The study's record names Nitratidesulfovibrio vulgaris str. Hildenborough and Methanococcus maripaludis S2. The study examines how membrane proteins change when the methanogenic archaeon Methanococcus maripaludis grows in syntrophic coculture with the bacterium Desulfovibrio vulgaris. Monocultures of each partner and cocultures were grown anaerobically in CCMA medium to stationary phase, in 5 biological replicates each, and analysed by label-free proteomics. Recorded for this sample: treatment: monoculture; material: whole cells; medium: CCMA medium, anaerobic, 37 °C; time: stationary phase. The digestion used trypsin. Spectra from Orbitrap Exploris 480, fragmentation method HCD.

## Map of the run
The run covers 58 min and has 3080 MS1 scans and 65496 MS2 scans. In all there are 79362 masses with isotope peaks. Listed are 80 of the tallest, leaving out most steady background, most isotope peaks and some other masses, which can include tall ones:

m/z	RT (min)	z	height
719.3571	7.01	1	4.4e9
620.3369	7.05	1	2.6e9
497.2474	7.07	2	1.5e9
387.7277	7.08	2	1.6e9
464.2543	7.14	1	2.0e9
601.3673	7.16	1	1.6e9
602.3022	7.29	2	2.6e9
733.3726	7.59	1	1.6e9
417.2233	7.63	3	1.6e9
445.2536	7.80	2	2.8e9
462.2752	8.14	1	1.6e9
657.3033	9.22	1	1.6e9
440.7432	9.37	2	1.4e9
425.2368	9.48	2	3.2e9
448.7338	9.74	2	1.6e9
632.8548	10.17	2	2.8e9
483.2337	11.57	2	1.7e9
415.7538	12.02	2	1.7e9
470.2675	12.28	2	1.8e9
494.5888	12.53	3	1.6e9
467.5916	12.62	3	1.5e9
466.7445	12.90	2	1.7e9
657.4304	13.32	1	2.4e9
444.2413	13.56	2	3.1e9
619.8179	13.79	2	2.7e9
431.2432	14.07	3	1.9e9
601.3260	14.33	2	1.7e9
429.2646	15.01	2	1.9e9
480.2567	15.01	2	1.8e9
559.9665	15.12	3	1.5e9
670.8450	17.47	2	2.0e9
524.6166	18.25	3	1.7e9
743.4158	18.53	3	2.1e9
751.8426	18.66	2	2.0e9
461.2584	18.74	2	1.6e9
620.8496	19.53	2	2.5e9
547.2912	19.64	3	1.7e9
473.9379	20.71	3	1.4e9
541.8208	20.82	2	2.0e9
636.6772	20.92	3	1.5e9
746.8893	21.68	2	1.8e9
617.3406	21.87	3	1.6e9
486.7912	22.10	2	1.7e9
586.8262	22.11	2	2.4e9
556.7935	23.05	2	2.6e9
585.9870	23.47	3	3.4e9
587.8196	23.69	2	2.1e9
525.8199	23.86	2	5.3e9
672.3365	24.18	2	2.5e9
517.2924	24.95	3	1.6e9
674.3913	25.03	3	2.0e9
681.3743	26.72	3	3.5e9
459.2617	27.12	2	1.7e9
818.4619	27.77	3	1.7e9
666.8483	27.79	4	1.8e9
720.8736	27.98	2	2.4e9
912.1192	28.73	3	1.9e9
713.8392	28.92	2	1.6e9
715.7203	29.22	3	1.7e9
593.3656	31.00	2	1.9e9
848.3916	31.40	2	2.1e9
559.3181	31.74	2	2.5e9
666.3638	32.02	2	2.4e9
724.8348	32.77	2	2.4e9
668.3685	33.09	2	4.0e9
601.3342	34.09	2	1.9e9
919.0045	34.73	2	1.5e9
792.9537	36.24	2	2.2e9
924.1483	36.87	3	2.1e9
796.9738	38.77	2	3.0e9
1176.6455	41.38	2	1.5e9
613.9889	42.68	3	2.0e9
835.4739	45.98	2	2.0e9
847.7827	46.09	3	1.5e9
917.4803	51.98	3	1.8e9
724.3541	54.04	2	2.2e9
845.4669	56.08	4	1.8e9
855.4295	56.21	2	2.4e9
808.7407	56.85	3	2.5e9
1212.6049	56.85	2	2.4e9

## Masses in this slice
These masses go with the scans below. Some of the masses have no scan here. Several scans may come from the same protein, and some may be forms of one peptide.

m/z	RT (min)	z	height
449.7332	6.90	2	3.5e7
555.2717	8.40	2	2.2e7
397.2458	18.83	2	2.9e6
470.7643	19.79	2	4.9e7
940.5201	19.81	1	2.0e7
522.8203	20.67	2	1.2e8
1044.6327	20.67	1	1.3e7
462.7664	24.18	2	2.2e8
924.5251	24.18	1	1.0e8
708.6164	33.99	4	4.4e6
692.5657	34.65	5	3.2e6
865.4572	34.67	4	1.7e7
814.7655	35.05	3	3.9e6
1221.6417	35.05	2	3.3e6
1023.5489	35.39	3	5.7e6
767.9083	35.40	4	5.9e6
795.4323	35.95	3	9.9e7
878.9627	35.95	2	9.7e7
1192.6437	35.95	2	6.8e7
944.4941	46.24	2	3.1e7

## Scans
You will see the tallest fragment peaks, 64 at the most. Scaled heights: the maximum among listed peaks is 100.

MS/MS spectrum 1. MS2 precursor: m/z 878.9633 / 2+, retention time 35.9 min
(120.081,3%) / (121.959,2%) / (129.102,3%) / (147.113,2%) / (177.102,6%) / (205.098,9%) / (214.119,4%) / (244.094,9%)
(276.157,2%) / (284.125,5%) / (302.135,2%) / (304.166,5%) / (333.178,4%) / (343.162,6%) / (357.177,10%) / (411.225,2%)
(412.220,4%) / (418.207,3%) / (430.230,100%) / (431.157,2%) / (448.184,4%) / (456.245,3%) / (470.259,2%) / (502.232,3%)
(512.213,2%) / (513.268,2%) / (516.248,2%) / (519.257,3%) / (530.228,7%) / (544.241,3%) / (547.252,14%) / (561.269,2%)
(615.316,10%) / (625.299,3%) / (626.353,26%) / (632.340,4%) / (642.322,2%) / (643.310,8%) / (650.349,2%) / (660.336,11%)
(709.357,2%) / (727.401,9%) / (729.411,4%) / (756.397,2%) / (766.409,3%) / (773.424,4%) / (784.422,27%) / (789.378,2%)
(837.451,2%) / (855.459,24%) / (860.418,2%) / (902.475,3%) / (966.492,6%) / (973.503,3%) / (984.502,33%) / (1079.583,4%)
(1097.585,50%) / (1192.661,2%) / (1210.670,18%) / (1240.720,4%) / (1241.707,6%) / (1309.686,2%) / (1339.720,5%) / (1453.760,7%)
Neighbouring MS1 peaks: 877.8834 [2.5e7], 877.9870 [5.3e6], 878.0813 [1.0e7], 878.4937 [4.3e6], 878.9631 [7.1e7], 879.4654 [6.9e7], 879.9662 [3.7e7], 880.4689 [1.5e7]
Best hit: GFVNEIIEAGTPVPGEK
Certainty: confident, 99%
Protein: H(2)/formate:CoB-CoM heterodisulfide,ferredoxin reductase subunit C2 (hdrC2, Q6LYD7)
Fragment assignments: imm. F at 120.081, y(1)-H2O at 129.102, y(1) at 147.113, a(2) at 177.102, b(2) at 205.098, VN internal at 214.119, NE internal at 244.094, y(2) at 276.157, PGE internal at 284.125, b(3) at 304.166, y(3) at 333.178, VNE internal at 343.162, NEI internal at 357.177, y(4)-H2O at 412.220, b(4) at 418.207, y(4) at 430.230, VNEI internal at 456.245, NEII internal at 470.259, a(5) at 519.257, b(5)-NH3 at 530.228, b(5) at 547.252, y(6) at 626.353, a(6) at 632.340, b(6)-H2O at 642.322, b(6)-NH3 at 643.310, b(6) at 660.336, y(7) at 727.401, b(7)-NH3 at 756.397, y(8)-H2O at 766.409, b(7) at 773.424, y(8) at 784.422, y(9)-H2O at 837.451, y(9) at 855.459, y(10)-H2O at 966.492, b(9) at 973.503, y(10) at 984.502, y(11)-H2O at 1079.583, y(11) at 1097.585, y(12)-H2O at 1192.661, y(12) at 1210.670, b(13)-H2O at 1309.686, y(13) at 1339.720, y(14) at 1453.760

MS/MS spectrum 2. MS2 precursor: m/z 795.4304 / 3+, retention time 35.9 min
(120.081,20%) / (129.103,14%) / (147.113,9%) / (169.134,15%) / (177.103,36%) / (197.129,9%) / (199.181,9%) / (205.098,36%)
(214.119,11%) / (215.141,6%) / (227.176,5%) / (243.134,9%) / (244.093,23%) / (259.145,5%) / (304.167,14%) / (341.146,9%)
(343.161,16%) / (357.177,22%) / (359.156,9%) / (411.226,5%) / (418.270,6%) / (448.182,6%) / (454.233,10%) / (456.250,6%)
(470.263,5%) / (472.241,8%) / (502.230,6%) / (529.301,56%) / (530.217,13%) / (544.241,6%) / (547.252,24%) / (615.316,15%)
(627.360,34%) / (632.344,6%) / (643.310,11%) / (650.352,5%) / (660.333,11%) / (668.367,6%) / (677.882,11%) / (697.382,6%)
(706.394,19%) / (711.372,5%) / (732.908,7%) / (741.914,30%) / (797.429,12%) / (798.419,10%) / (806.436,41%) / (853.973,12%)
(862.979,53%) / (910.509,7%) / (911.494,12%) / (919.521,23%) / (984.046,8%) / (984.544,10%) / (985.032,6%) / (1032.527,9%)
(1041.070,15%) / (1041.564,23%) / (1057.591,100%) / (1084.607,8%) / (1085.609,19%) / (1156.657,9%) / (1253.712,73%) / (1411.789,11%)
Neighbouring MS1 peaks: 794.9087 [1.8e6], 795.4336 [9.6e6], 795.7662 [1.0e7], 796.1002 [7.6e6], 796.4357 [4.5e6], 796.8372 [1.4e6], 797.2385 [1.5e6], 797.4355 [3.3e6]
Compared with scan 1, this peptide measures about 627.36 Da heavier. Recurring here: that scan's b(2), b(3), b(5), b(6) and y(1). Shifted by that mass: scan 1's y(4) to 1057.591 (y(10) here), y(6) to 1253.712 (y(12) here), y(8) to 1411.789 (y(14) here).
Best hit: GFVNEIIEAGTPVPGEKEVASLK
Certainty: confident, 99%
Protein: H(2)/formate:CoB-CoM heterodisulfide,ferredoxin reductase subunit C2 (hdrC2, Q6LYD7)
Fragment assignments: imm. F at 120.081, y(1)-H2O at 129.103, y(1) at 147.113, PV-CO internal at 169.134, a(2) at 177.103, PV internal at 197.129, II-CO internal at 199.181, b(2) at 205.098, VN internal at 214.119, EI-CO internal at 215.141, II internal at 227.176, EI internal at 243.134, NE internal at 244.093, b(3) at 304.167, VNE internal at 343.161, NEI internal at 357.177, EAGT internal at 359.156, y(4) at 418.270, NEII internal at 470.263, y(10)++ at 529.301, b(5) at 547.252, y(12)++ at 627.360, a(6) at 632.344, b(6)-NH3 at 643.310, b(6) at 660.333, y(13)++ at 677.882, y(14)++ at 706.394, y(15)-H2O++ at 732.908, y(15)++ at 741.914, y(16)-H2O++ at 797.429, y(16)++ at 806.436, y(17)-H2O++ at 853.973, y(17)++ at 862.979, y(18)-H2O++ at 910.509, y(18)++ at 919.521, y(19)++ at 984.046, y(19)++ isotope at 984.544, y(20)++ at 1041.070, y(20)++ isotope at 1041.564, y(10) at 1057.591, y(11) at 1156.657, y(12) at 1253.712, y(14) at 1411.789

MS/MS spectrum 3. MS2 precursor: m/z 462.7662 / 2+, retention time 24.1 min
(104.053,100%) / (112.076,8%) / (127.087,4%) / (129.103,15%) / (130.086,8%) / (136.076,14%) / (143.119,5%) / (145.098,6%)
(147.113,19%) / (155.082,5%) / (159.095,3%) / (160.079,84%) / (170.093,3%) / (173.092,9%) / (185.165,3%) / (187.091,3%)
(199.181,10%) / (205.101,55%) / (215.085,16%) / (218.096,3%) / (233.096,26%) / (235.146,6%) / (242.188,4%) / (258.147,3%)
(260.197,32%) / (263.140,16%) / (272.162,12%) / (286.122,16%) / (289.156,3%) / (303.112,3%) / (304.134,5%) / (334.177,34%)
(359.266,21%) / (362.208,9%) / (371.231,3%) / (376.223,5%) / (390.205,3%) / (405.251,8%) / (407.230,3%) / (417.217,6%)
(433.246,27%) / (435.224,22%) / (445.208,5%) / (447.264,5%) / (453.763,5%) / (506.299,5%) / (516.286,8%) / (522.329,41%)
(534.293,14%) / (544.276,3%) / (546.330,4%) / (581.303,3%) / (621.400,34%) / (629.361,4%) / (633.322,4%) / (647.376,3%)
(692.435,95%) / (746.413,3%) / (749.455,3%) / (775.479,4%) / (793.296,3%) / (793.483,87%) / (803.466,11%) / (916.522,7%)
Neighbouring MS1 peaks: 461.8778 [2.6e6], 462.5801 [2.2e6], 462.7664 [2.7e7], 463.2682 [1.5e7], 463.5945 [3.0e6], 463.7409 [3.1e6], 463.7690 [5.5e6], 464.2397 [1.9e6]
Best hit: MTAVYVLK
Certainty: confident, 99%
Protein: H(2)/formate:CoB-CoM heterodisulfide,ferredoxin reductase subunit C2 (hdrC2, Q6LYD7)
Fragment assignments: imm. M at 104.053, y(1)-H2O at 129.103, y(1)-NH3 at 130.086, imm. Y at 136.076, TA-CO internal at 145.098, y(1) at 147.113, TA-H2O internal at 155.082, TA internal at 173.092, a(2) at 205.101, b(2)-H2O at 215.085, b(2) at 233.096, VY-CO internal at 235.146, y(2)-H2O at 242.188, y(2) at 260.197, VY internal at 263.140, TAV internal at 272.162, b(3)-H2O at 286.122, b(3) at 304.134, AVY internal at 334.177, y(3) at 359.266, VYV internal at 362.208, YVL internal at 376.223, AVYV internal at 433.246, TAVY internal at 435.224, parent-H2O++ at 453.763, y(4) at 522.329, y(5) at 621.400, y(6) at 692.435, y(7)-H2O at 775.479, y(7) at 793.483

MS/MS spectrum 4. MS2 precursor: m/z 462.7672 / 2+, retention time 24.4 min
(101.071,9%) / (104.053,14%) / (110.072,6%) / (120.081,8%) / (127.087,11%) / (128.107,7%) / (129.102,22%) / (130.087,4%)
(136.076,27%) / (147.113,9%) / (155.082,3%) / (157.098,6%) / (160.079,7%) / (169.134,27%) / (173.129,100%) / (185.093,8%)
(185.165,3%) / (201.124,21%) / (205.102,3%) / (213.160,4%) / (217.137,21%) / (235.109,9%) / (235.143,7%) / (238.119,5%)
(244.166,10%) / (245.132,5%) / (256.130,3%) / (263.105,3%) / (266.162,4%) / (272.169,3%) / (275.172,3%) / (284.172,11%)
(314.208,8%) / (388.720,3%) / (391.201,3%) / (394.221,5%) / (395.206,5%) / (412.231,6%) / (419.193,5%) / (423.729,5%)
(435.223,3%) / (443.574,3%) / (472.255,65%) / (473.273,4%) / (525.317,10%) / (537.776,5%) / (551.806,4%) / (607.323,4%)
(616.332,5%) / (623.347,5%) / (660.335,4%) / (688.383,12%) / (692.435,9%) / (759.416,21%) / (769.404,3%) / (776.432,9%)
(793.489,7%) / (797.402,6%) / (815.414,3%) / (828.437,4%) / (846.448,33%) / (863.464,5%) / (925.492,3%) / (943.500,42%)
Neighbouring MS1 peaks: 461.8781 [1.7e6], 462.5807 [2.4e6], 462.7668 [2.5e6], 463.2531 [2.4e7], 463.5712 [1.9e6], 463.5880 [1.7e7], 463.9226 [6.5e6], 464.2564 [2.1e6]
Same precursor as scan 3 and at about the same time. The peaks in common include scan 3's y(1), y(6) and y(7).
Best hit: MTAVYVLK
Certainty: probable, 90%
Protein: H(2)/formate:CoB-CoM heterodisulfide,ferredoxin reductase subunit C2 (hdrC2, Q6LYD7)
Fragment assignments: imm. M at 104.053, y(1)-H2O at 129.102, y(1)-NH3 at 130.087, imm. Y at 136.076, y(1) at 147.113, a(2) at 205.102, y(6) at 692.435, y(7) at 793.489
Likely co-fragmented peptide: TVLMPSAYIQHK, charge 3, m/z 463.25; its peaks: b(2) at 201.124, y(2) at 284.172, b(3) at 314.208, y(3) at 412.231, y(4) at 525.317, y(6) at 759.416, y(7) at 846.448, y(8) at 943.500

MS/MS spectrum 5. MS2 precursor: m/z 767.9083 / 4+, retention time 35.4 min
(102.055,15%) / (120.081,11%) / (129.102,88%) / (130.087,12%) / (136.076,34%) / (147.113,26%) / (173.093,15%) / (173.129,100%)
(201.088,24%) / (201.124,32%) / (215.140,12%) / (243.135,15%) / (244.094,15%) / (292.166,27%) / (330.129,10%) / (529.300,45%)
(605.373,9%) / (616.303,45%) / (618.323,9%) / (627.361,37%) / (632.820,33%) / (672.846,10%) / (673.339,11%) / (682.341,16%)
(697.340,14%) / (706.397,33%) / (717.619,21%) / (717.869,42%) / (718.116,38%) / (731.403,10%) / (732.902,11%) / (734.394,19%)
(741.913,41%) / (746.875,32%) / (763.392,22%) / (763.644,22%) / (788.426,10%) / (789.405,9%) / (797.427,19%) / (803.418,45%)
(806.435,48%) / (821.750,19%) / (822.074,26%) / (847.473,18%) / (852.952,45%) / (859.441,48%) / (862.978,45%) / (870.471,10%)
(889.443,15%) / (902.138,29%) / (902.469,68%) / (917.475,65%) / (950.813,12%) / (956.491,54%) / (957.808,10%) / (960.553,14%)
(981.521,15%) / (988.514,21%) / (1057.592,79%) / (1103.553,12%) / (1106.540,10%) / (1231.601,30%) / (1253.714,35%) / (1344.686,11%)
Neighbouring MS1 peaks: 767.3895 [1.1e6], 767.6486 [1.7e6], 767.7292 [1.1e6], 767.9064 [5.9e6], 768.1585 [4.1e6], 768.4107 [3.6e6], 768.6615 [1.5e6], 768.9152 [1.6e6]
Against scan 2, the neutral mass is about 684.33 Da heavier. Shared peaks include scan 2's y(10), y(10)++, y(12), y(12)++, y(14)++, y(15)++, y(16)++ and y(17)++. Moved by the same mass: scan 2's b(2) to 889.443 (b(8) here), b(3) to 988.514 (b(9) here), b(5) to 1231.601 (b(11) here), b(6) to 1344.686 (b(12) here).
Best hit: AEELNKGFVNEIIEAGTPVPGEKEVASLK
Certainty: probable, 90%
Protein: H(2)/formate:CoB-CoM heterodisulfide,ferredoxin reductase subunit C2 (hdrC2, Q6LYD7)
Fragment assignments: imm. E at 102.055, imm. F at 120.081, y(1)-H2O at 129.102, y(1)-NH3 at 130.087, y(1) at 147.113, a(2) at 173.093, b(2) at 201.088, y(4)-NH3++ at 201.124, EL-CO internal at 215.140, EL internal at 243.135, NE internal at 244.094, b(3) at 330.129, y(10)++ at 529.300, b(11)++ at 616.303, y(12)++ at 627.361, b(12)++ at 672.846, y(14)++ at 706.397, y(15)-H2O++ at 732.902, y(15)++ at 741.913, y(16)-H2O++ at 797.427, y(16)++ at 806.435, y(17)++ at 862.978, b(8) at 889.443, b(9) at 988.514, y(10) at 1057.592, b(11) at 1231.601, y(12) at 1253.714, b(12) at 1344.686

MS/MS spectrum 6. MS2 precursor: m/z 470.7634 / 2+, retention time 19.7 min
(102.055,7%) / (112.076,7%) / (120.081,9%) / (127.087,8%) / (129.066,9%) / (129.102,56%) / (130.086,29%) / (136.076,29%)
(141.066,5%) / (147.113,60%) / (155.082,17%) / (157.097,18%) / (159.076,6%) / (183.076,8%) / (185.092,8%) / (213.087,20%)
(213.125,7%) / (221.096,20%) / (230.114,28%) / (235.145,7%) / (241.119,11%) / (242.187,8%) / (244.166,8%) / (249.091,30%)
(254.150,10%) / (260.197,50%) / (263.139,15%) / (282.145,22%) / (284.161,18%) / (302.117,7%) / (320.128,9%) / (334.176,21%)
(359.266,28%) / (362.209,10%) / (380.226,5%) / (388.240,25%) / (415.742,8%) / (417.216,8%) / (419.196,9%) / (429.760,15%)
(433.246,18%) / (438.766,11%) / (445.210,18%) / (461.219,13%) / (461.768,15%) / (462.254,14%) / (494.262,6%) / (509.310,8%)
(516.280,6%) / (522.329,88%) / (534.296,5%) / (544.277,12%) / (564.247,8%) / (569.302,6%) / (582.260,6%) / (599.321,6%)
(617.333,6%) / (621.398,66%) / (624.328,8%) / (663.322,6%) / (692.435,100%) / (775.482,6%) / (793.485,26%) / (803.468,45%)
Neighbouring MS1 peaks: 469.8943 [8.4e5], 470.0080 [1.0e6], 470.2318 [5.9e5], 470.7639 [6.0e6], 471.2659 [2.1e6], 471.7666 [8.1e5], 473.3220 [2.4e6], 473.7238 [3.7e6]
Relative to scan 4, the neutral mass is about 15.99 Da heavier. Shared peaks include that scan's y(1), y(6) and y(7).
Best hit: M[Oxidation]TAVYVLK
Certainty: confident, 99%
Protein: H(2)/formate:CoB-CoM heterodisulfide,ferredoxin reductase subunit C2 (hdrC2, Q6LYD7)
Fragment assignments: y(1)-H2O at 129.102, y(1)-NH3 at 130.086, imm. Y at 136.076, y(1) at 147.113, b(2)-CH4SO at 185.092, a(2) at 221.096, VY-CO internal at 235.145, y(2)-H2O at 242.187, b(2) at 249.091, y(2) at 260.197, VY internal at 263.139, b(3)-H2O at 302.117, b(3) at 320.128, AVY internal at 334.176, y(3) at 359.266, VYV internal at 362.209, y(7)-H2O++ at 388.240, b(4) at 419.196, AVYV internal at 433.246, parent-CH4SO++ at 438.766, parent-NH3++ at 462.254, y(4) at 522.329, b(5)-H2O at 564.247, b(5) at 582.260, b(6)-CH4SO at 617.333, y(5) at 621.398, b(6)-H2O at 663.322, y(6) at 692.435, y(7) at 793.485

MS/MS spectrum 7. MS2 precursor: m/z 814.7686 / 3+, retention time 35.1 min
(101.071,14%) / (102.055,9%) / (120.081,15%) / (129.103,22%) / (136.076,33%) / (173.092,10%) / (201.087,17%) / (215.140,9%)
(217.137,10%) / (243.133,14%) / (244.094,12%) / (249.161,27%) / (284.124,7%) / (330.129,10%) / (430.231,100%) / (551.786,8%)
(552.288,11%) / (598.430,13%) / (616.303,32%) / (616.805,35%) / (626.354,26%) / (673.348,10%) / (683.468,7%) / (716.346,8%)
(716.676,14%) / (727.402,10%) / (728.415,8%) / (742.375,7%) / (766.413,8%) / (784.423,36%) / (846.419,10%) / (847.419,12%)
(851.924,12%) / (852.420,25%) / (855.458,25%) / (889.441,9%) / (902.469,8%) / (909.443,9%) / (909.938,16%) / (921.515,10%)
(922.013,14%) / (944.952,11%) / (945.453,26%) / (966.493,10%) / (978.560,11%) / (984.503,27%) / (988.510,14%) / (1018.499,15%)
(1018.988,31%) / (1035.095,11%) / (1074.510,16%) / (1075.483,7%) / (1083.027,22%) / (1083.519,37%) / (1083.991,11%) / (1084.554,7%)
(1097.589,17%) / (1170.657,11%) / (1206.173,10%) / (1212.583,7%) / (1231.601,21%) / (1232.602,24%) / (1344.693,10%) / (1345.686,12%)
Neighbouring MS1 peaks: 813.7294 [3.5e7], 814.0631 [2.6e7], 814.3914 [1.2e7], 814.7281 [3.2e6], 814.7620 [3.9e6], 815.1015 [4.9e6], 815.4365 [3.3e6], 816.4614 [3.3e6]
Best hit: AEELNKGFVNEIIEAGTPVPGEK as its M+1 isotope
Certainty: probable, 90%
Protein: H(2)/formate:CoB-CoM heterodisulfide,ferredoxin reductase subunit C2 (hdrC2, Q6LYD7)
Fragment assignments: imm. E at 102.055, imm. F at 120.081, y(1)-H2O at 129.103, a(2) at 173.092, b(2) at 201.087, PGE internal at 284.124, b(3) at 330.129, y(4) at 430.231, b(10)++ at 551.786, b(10)++ isotope at 552.288, b(11)++ at 616.303, b(11)++ isotope at 616.805, y(6) at 626.354, y(7) at 727.402, b(7) at 742.375, y(8)-H2O at 766.413, y(8) at 784.423, y(9) at 855.458, b(8) at 889.441, y(10)-H2O at 966.493, y(10) at 984.503, b(9) at 988.510, b(10)-H2O at 1084.554, y(11) at 1097.589, b(11) at 1231.601, b(11) isotope at 1232.602, b(12) at 1344.693, b(12) isotope at 1345.686

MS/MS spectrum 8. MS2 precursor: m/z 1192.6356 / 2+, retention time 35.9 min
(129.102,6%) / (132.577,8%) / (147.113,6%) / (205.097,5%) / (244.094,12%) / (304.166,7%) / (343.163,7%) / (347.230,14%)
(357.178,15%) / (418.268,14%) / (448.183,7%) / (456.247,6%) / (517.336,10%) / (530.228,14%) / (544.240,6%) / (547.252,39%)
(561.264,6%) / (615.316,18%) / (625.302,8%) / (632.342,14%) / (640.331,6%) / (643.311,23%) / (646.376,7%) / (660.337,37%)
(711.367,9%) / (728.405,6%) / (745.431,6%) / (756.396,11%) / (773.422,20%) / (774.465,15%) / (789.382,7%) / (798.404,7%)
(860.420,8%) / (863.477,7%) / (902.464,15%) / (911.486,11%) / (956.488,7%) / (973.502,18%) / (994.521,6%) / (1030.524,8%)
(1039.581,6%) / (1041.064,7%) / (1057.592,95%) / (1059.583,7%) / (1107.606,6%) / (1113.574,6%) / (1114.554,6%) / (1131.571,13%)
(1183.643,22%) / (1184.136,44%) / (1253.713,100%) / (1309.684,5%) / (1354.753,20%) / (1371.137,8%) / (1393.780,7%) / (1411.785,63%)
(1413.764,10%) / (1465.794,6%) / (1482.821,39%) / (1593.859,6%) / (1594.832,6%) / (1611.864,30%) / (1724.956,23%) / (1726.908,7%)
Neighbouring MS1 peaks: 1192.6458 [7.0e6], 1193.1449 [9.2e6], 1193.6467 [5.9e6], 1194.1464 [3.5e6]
The same neutral mass as scan 2, in a different charge state and at about the same time. The peaks in common include that scan's b(5), b(6), y(1), y(4), y(10), y(12), y(14) and y(20)++.
Best hit: GFVNEIIEAGTPVPGEKEVASLK
Certainty: probable, 90%
Protein: H(2)/formate:CoB-CoM heterodisulfide,ferredoxin reductase subunit C2 (hdrC2, Q6LYD7)
Fragment assignments: y(1)-H2O at 129.102, y(1) at 147.113, b(2) at 205.097, NE internal at 244.094, b(3) at 304.166, VNE internal at 343.163, y(3) at 347.230, NEI internal at 357.178, y(4) at 418.268, VNEI internal at 456.247, y(5) at 517.336, b(5)-NH3 at 530.228, b(5) at 547.252, a(6) at 632.342, PGEKEV internal at 640.331, b(6)-NH3 at 643.311, y(6) at 646.376, b(6) at 660.337, a(7) at 745.431, b(7)-NH3 at 756.396, b(7) at 773.422, b(8) at 902.464, b(9) at 973.502, b(10) at 1030.524, y(10)-H2O at 1039.581, y(20)++ at 1041.064, y(10) at 1057.592, b(11)-NH3 at 1114.554, b(11) at 1131.571, parent-H2O++ at 1183.643, parent-NH3++ at 1184.136, y(12) at 1253.713, b(13)-H2O at 1309.684, y(13) at 1354.753, y(14)-H2O at 1393.780, y(14) at 1411.785, y(15)-NH3 at 1465.794, y(15) at 1482.821, y(16)-H2O at 1593.859, y(16)-NH3 at 1594.832, y(16) at 1611.864, y(17) at 1724.956

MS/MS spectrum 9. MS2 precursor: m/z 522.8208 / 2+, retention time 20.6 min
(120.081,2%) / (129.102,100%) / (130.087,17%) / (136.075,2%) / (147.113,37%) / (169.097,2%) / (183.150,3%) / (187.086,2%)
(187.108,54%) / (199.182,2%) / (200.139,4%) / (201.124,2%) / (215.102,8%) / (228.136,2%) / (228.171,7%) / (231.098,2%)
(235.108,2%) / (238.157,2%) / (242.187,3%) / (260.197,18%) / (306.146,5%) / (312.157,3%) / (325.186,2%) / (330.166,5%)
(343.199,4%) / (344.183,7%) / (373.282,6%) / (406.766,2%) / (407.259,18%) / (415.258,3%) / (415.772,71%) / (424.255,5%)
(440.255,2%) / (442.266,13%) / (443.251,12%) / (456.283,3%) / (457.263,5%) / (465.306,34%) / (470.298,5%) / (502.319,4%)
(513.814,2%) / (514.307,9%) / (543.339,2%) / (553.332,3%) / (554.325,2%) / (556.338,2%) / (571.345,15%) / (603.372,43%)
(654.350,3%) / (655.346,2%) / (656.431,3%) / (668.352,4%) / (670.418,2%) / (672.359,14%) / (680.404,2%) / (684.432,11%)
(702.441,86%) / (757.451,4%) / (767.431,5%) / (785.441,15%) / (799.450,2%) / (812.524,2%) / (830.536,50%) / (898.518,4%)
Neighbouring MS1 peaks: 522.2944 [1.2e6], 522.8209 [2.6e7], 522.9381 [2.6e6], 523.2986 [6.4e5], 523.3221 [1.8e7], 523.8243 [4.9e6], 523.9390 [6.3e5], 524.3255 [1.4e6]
Best hit: DVKVTEIIK
Certainty: confident, 99%
Protein: H(2)/formate:CoB-CoM heterodisulfide,ferredoxin reductase subunit C2 (hdrC2, Q6LYD7)
Fragment assignments: y(1)-H2O at 129.102, y(1)-NH3 at 130.087, y(1) at 147.113, a(2) at 187.108, VT internal at 201.124, b(2) at 215.102, VK internal at 228.171, TE internal at 231.098, y(2)-H2O at 242.187, y(2) at 260.197, VTE-H2O internal at 312.157, b(3)-H2O at 325.186, VTE internal at 330.166, b(3) at 343.199, TEI internal at 344.183, y(3) at 373.282, y(7)-H2O++ at 406.766, y(7)-NH3++ at 407.259, y(7)++ at 415.772, b(4)-H2O at 424.255, b(4) at 442.266, VTEI internal at 443.251, y(8)++ at 465.306, y(4) at 502.319, parent-H2O++ at 513.814, parent-NH3++ at 514.307, y(5) at 603.372, b(6)-H2O at 654.350, b(6) at 672.359, y(6)-H2O at 684.432, y(6) at 702.441, a(7) at 757.451, b(7)-H2O at 767.431, b(7) at 785.441, y(7)-H2O at 812.524, y(7) at 830.536, b(8) at 898.518

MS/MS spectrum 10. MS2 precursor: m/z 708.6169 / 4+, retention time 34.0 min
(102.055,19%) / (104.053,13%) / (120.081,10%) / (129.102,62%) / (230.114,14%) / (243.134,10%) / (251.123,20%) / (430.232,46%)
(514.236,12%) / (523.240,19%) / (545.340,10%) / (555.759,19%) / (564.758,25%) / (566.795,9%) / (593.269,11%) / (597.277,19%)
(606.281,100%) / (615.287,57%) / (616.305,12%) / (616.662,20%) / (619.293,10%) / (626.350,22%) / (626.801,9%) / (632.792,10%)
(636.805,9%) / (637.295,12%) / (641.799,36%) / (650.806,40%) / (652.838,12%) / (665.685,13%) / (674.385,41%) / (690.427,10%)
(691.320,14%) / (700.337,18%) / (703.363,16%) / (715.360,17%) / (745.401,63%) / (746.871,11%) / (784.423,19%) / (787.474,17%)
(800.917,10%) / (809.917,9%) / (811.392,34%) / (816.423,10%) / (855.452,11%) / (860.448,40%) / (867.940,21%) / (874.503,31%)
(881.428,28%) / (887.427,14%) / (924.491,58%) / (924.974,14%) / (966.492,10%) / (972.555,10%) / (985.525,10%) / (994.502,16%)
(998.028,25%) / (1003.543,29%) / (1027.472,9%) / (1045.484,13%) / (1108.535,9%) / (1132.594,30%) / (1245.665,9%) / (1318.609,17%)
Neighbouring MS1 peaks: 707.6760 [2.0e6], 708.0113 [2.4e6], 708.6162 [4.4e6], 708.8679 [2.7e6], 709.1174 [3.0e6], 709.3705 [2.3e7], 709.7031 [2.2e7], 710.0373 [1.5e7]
Compared with scan 1, the neutral mass is about 1074.53 Da heavier. Shared peaks include that scan's y(4), y(6), y(8) and y(9).
Best hit: MMKAEELNKGFVNEIIEAGTPVPGEK
Certainty: probable, 90%
Protein: H(2)/formate:CoB-CoM heterodisulfide,ferredoxin reductase subunit C2 (hdrC2, Q6LYD7)
Fragment assignments: imm. E at 102.055, imm. M at 104.053, imm. F at 120.081, y(1)-H2O at 129.102, y(4) at 430.232, b(16)+++ at 616.662, y(6) at 626.350, b(13)++ at 746.871, y(8) at 784.423, b(14)++ at 811.392, y(9) at 855.452, b(15)++ at 867.940, b(16)++ at 924.491, y(10)-H2O at 966.492
Likely co-fragmented peptide: MFKTEPFIEESIEEIRK, charge 3, m/z 709.37; its peaks: y(4) at 545.340, y(5) at 674.385, y(6) at 787.474, y(7) at 874.503, b(7) at 881.428, y(8) at 1003.543, y(9) at 1132.594

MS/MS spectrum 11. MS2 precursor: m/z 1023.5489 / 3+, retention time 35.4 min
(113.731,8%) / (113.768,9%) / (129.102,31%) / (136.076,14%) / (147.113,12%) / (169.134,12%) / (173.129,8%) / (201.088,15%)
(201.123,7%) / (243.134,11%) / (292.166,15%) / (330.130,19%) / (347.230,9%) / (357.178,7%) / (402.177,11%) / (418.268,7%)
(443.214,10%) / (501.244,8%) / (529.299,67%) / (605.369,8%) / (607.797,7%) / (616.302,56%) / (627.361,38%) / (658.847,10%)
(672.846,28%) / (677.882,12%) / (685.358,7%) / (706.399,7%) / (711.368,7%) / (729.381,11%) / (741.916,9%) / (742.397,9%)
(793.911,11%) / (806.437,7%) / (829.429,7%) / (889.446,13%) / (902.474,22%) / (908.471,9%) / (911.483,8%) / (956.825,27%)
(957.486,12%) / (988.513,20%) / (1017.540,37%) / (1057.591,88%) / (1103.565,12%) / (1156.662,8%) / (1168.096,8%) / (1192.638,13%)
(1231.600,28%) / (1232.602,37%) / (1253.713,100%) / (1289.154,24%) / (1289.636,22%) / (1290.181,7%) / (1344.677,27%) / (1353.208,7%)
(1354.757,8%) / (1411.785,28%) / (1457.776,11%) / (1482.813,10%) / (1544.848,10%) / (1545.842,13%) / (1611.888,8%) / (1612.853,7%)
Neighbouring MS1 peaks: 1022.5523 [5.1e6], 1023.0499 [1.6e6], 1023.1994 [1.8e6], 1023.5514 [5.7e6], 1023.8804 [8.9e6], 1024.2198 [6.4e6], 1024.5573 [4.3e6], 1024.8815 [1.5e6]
The same neutral mass as scan 5, in a different charge state and at about the same time. Shared peaks include that scan's y(1), y(10), y(10)++, y(12), y(12)++, y(14)++, y(15)++ and y(16)++.
Best hit: AEELNKGFVNEIIEAGTPVPGEKEVASLK
Certainty: confident, 99%
Protein: H(2)/formate:CoB-CoM heterodisulfide,ferredoxin reductase subunit C2 (hdrC2, Q6LYD7)
Fragment assignments: y(1)-H2O at 129.102, y(1) at 147.113, b(2) at 201.088, y(4)-NH3++ at 201.123, EL internal at 243.134, b(3) at 330.130, y(3) at 347.230, ELN internal at 357.178, y(4) at 418.268, b(4) at 443.214, y(10)++ at 529.299, b(11)-NH3++ at 607.797, b(11)++ at 616.302, y(12)++ at 627.361, b(12)++ at 672.846, y(13)++ at 677.882, b(6) at 685.358, y(14)++ at 706.399, b(13)++ at 729.381, y(15)++ at 741.916, b(14)++ at 793.911, y(16)++ at 806.437, b(15)++ at 829.429, b(8) at 889.446, b(17)++ at 908.471, b(9) at 988.513, parent-H2O+++ at 1017.540, y(10) at 1057.591, y(11) at 1156.662, y(23)++ at 1192.638, b(11) at 1231.600, b(11) isotope at 1232.602, y(12) at 1253.713, b(12) at 1344.677, b(26)-NH3++ at 1353.208, y(13) at 1354.757, y(14) at 1411.785, b(13) at 1457.776, y(15) at 1482.813

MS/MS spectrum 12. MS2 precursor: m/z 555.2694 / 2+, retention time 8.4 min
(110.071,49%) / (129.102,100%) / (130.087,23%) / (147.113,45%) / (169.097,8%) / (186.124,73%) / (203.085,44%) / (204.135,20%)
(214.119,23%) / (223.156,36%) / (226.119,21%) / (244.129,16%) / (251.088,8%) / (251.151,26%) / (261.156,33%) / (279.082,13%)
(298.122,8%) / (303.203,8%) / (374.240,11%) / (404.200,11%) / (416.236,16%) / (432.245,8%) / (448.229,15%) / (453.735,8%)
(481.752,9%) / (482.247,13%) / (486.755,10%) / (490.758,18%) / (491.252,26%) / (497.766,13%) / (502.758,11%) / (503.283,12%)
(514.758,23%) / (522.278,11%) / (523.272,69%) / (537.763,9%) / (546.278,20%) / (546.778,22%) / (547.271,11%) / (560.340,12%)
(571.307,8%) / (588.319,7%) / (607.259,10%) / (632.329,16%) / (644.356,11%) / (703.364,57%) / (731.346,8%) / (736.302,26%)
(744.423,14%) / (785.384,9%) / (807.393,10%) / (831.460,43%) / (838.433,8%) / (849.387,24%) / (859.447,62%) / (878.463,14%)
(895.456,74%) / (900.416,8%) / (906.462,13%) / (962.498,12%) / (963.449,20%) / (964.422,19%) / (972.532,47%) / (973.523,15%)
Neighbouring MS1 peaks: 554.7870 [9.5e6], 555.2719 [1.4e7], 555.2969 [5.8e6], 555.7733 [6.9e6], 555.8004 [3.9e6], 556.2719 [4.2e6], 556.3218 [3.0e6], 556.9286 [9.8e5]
Best hit: M[Oxidation]MKAEELNK
Certainty: confident, 98%
Protein: H(2)/formate:CoB-CoM heterodisulfide,ferredoxin reductase subunit C2 (hdrC2, Q6LYD7)
Fragment assignments: y(1)-H2O at 129.102, y(1)-NH3 at 130.087, y(1) at 147.113, y(2)-NH3 at 244.129, a(2) at 251.088, y(2) at 261.156, b(2) at 279.082, y(3) at 374.240, y(7)++ at 416.236, y(8)++ at 481.752, y(4) at 503.283, parent-CH4SO++ at 523.272, b(5) at 607.259, y(5) at 632.329, y(6) at 703.364, b(6) at 736.302, b(7)-CH4SO at 785.384, y(7) at 831.460, b(7) at 849.387, y(8) at 962.498
Likely co-fragmented peptide: NVGYDKGVEK, charge 2, m/z 554.79; its peaks: b(2) at 214.119, y(4) at 432.245, y(5) at 560.340, y(7) at 838.433, y(8) at 895.456

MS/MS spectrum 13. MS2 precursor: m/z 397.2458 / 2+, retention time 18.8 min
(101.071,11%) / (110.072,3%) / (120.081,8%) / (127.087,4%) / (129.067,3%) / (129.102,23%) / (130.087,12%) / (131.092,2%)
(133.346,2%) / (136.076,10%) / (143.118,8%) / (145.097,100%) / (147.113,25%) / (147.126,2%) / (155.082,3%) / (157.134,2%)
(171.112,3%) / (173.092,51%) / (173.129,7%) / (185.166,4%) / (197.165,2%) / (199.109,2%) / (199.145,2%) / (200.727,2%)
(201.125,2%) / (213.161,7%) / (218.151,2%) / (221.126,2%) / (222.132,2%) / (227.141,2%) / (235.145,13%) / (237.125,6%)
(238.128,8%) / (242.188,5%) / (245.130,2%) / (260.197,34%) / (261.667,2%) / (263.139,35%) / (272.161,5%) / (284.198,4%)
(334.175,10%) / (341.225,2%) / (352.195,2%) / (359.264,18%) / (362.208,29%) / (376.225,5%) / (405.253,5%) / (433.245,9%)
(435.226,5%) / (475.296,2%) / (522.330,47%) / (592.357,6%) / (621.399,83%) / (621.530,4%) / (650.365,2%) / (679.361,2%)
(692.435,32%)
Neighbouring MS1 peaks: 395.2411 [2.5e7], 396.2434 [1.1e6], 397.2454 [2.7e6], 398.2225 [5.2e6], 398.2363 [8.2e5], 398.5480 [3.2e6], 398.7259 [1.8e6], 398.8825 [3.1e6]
Against scan 3, the neutral mass is about 131.04 Da lighter. The peaks in common include scan 3's y(1), y(2), y(3), y(4), y(5) and y(6). Moved by the same mass: that scan's b(3) to 173.092 (b(2) here).
Best hit: TAVYVLK
Certainty: confident, 99%
Protein: H(2)/formate:CoB-CoM heterodisulfide,ferredoxin reductase subunit C2 (hdrC2, Q6LYD7)
Fragment assignments: y(1)-H2O at 129.102, y(1)-NH3 at 130.087, y(1)-NH3 isotope at 131.092, imm. Y at 136.076, AV-CO internal at 143.118, a(2) at 145.097, y(1) at 147.113, b(2)-H2O at 155.082, AV internal at 171.112, b(2) at 173.092, VL-CO internal at 185.166, VL internal at 213.161, VY-CO internal at 235.145, y(2)-H2O at 242.188, y(2) at 260.197, y(4)++ at 261.667, VY internal at 263.139, b(3) at 272.161, AVY internal at 334.175, y(3) at 359.264, VYV internal at 362.208, YVL internal at 376.225, AVYV internal at 433.245, b(4) at 435.226, y(4) at 522.330, y(5) at 621.399, y(6) at 692.435

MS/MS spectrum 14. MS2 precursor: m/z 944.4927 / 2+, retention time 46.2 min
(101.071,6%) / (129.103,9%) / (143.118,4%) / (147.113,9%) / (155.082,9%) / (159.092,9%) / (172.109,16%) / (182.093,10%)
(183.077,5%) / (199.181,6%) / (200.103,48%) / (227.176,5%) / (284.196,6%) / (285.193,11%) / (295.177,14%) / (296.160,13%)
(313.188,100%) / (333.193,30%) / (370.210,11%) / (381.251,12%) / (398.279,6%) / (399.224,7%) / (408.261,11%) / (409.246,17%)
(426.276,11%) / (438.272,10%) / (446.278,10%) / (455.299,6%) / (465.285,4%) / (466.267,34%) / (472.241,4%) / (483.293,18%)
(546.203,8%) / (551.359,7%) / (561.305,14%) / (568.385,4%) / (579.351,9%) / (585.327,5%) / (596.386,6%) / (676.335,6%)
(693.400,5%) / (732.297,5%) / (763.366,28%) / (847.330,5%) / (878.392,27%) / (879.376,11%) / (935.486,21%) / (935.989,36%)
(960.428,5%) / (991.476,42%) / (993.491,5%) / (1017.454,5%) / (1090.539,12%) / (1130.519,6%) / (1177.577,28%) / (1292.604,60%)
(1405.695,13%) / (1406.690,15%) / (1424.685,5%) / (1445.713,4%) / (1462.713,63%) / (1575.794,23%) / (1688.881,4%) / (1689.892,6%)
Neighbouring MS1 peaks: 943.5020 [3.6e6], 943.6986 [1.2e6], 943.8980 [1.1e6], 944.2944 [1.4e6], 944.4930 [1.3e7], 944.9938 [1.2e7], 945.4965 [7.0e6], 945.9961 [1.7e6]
Best hit: QALLGIDSVLDSDDIWK
Certainty: confident, 99%
Protein: H(2)/formate:CoB-CoM heterodisulfide,ferredoxin reductase subunit C2 (hdrC2, Q6LYD7)
Fragment assignments: a(1) at 101.071, y(1)-H2O at 129.103, y(1) at 147.113, imm. W at 159.092, a(2) at 172.109, b(2)-H2O at 182.093, b(2)-NH3 at 183.077, LL-CO internal at 199.181, b(2) at 200.103, LL internal at 227.176, LLG internal at 284.196, a(3) at 285.193, b(3)-H2O at 295.177, b(3)-NH3 at 296.160, b(3) at 313.188, y(2) at 333.193, a(4) at 398.279, LGID internal at 399.224, b(4)-H2O at 408.261, b(4)-NH3 at 409.246, b(4) at 426.276, y(3) at 446.278, a(5) at 455.299, b(5)-H2O at 465.285, b(5)-NH3 at 466.267, b(5) at 483.293, y(4) at 561.305, b(6)-NH3 at 579.351, y(5) at 676.335, b(7)-H2O at 693.400, y(6) at 763.366, y(7) at 878.392, parent-H2O++ at 935.486, parent-H2O++ isotope at 935.989, y(8) at 991.476, y(9) at 1090.539, y(10) at 1177.577, y(11) at 1292.604, y(12) at 1405.695, y(12) isotope at 1406.690, b(14)-H2O at 1424.685, y(13) at 1462.713, y(14) at 1575.794, y(15) at 1688.881, y(15) isotope at 1689.892

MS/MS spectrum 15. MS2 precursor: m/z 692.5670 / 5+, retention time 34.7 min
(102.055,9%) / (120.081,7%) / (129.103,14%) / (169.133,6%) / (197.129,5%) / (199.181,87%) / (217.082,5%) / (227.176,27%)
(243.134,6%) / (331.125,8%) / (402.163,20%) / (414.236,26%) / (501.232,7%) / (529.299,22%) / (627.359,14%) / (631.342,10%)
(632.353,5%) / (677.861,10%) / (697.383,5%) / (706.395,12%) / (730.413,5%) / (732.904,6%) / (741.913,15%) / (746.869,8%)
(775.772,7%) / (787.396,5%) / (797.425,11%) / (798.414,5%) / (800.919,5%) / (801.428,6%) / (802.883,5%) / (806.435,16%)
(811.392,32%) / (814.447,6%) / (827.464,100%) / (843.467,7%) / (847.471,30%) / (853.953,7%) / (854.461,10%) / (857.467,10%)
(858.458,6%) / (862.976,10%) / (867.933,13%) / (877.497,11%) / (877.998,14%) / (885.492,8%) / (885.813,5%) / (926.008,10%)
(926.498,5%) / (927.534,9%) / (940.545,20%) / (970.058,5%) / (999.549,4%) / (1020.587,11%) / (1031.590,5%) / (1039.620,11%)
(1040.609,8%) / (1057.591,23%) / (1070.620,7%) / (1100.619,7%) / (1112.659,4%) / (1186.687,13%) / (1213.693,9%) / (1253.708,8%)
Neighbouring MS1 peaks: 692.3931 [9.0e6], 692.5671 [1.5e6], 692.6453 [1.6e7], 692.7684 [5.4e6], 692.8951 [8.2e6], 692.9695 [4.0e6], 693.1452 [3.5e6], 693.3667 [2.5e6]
Against scan 11, this peptide measures about 390.17 Da heavier. Recurring here: scan 11's y(10), y(10)++, y(12), y(12)++, y(14)++, y(15)++ and y(16)++. Shifted by that mass, divided by the ion's charge: scan 11's b(11)++ to 811.392 (b(14)++ here), b(12)++ to 867.933 (b(15)++ here).
Best hit: MMKAEELNKGFVNEIIEAGTPVPGEKEVASLK
Certainty: probable, 90%
Protein: H(2)/formate:CoB-CoM heterodisulfide,ferredoxin reductase subunit C2 (hdrC2, Q6LYD7)
Fragment assignments: imm. E at 102.055, imm. F at 120.081, y(1)-H2O at 129.103, y(10)++ at 529.299, y(12)++ at 627.359, y(14)-H2O++ at 697.383, y(14)++ at 706.395, y(15)-H2O++ at 732.904, y(15)++ at 741.913, b(13)++ at 746.869, y(16)-H2O++ at 797.425, b(14)-NH3++ at 802.883, y(16)++ at 806.435, b(14)++ at 811.392, y(17)-NH3++ at 854.461, y(17)++ at 862.976, b(15)++ at 867.933, y(10) at 1057.591, y(12) at 1253.708
Likely co-fragmented peptide: LISENAVTGKPGDGKIFVIPVEDVIR, charge 4, m/z 692.39; its peaks: b(2) at 227.176, y(5) at 631.342, y(6) at 730.413, y(7) at 827.464, y(8) at 940.545, y(9) at 1039.620, y(10) at 1186.687

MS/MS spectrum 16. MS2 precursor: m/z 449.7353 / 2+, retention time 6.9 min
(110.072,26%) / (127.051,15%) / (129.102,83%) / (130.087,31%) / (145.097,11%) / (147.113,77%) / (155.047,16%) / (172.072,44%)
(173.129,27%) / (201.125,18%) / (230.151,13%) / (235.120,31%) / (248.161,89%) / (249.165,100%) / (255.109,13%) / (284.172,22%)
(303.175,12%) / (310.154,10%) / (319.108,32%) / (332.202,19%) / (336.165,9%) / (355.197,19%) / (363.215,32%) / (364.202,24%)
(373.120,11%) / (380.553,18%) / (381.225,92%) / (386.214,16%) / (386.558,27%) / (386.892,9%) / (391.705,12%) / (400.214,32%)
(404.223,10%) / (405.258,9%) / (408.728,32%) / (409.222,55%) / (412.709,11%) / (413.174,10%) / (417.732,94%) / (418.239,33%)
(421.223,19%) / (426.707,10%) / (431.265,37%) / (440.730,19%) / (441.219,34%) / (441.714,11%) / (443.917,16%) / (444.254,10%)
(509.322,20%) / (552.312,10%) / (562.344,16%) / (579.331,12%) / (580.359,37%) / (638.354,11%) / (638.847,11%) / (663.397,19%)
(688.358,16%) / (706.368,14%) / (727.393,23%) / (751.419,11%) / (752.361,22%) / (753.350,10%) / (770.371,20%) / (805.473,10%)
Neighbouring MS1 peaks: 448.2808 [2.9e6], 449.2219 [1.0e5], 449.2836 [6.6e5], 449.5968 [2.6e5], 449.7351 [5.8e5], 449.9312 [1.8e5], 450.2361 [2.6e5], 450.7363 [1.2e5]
Best hit: GNM[Oxidation]AKPHK
Certainty: confident, 99%
Protein: H(2)/formate:CoB-CoM heterodisulfide,ferredoxin reductase subunit C2 (hdrC2, Q6LYD7)
Fragment assignments: imm. H at 110.072, y(1)-H2O at 129.102, y(1)-NH3 at 130.087, y(1) at 147.113, b(2)-NH3 at 155.047, b(2) at 172.072, b(3)-CH4SO at 255.109, y(2) at 284.172, b(3) at 319.108, y(6)-CH4SO++ at 332.202, y(3)-H2O at 363.215, y(6)++ at 364.202, b(4)-NH3 at 373.120, y(3) at 381.225, y(7)-NH3++ at 412.709, parent-CH4SO++ at 417.732, y(7)++ at 421.223, parent-H2O++ at 440.730, parent-NH3++ at 441.219, y(4) at 509.322, y(5) at 580.359, y(6)-CH4SO at 663.397, b(7)-CH4SO at 688.358, y(6) at 727.393, b(7) at 752.361

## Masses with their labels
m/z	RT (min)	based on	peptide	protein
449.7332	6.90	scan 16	GNM[Oxidation]AKPHK	hdrC2
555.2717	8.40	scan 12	M[Oxidation]MKAEELNK	hdrC2
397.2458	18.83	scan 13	TAVYVLK	hdrC2
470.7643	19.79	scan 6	M[Oxidation]TAVYVLK	hdrC2
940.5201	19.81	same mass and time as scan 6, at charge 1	M[Oxidation]TAVYVLK	hdrC2
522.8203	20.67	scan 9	DVKVTEIIK	hdrC2
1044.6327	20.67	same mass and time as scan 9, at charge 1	DVKVTEIIK	hdrC2
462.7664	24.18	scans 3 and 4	MTAVYVLK	hdrC2
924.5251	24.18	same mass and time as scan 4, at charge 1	MTAVYVLK	hdrC2
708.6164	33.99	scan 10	MMKAEELNKGFVNEIIEAGTPVPGEK	hdrC2
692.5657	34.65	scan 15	MMKAEELNKGFVNEIIEAGTPVPGEKEVASLK	hdrC2
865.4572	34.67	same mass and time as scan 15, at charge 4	MMKAEELNKGFVNEIIEAGTPVPGEKEVASLK	hdrC2
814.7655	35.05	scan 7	AEELNKGFVNEIIEAGTPVPGEK as its M+1 isotope	hdrC2
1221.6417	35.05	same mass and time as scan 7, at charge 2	AEELNKGFVNEIIEAGTPVPGEK as its M+1 isotope	hdrC2
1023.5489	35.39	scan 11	AEELNKGFVNEIIEAGTPVPGEKEVASLK	hdrC2
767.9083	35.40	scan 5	AEELNKGFVNEIIEAGTPVPGEKEVASLK	hdrC2
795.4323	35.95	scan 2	GFVNEIIEAGTPVPGEKEVASLK	hdrC2
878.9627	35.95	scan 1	GFVNEIIEAGTPVPGEK	hdrC2
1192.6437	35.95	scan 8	GFVNEIIEAGTPVPGEKEVASLK	hdrC2
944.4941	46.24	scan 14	QALLGIDSVLDSDDIWK	hdrC2

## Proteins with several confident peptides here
- Scans 1, 2, 3, 4, 5, 6, 7, 8, 9, 10, 11, 12, 13, 14, 15 and 16: 12 peptides of H(2)/formate:CoB-CoM heterodisulfide,ferredoxin reductase subunit C2 (hdrC2, Q6LYD7). These scans cover residues 1-32, 60-76, 90-98 and 108-123 of its 184 residues.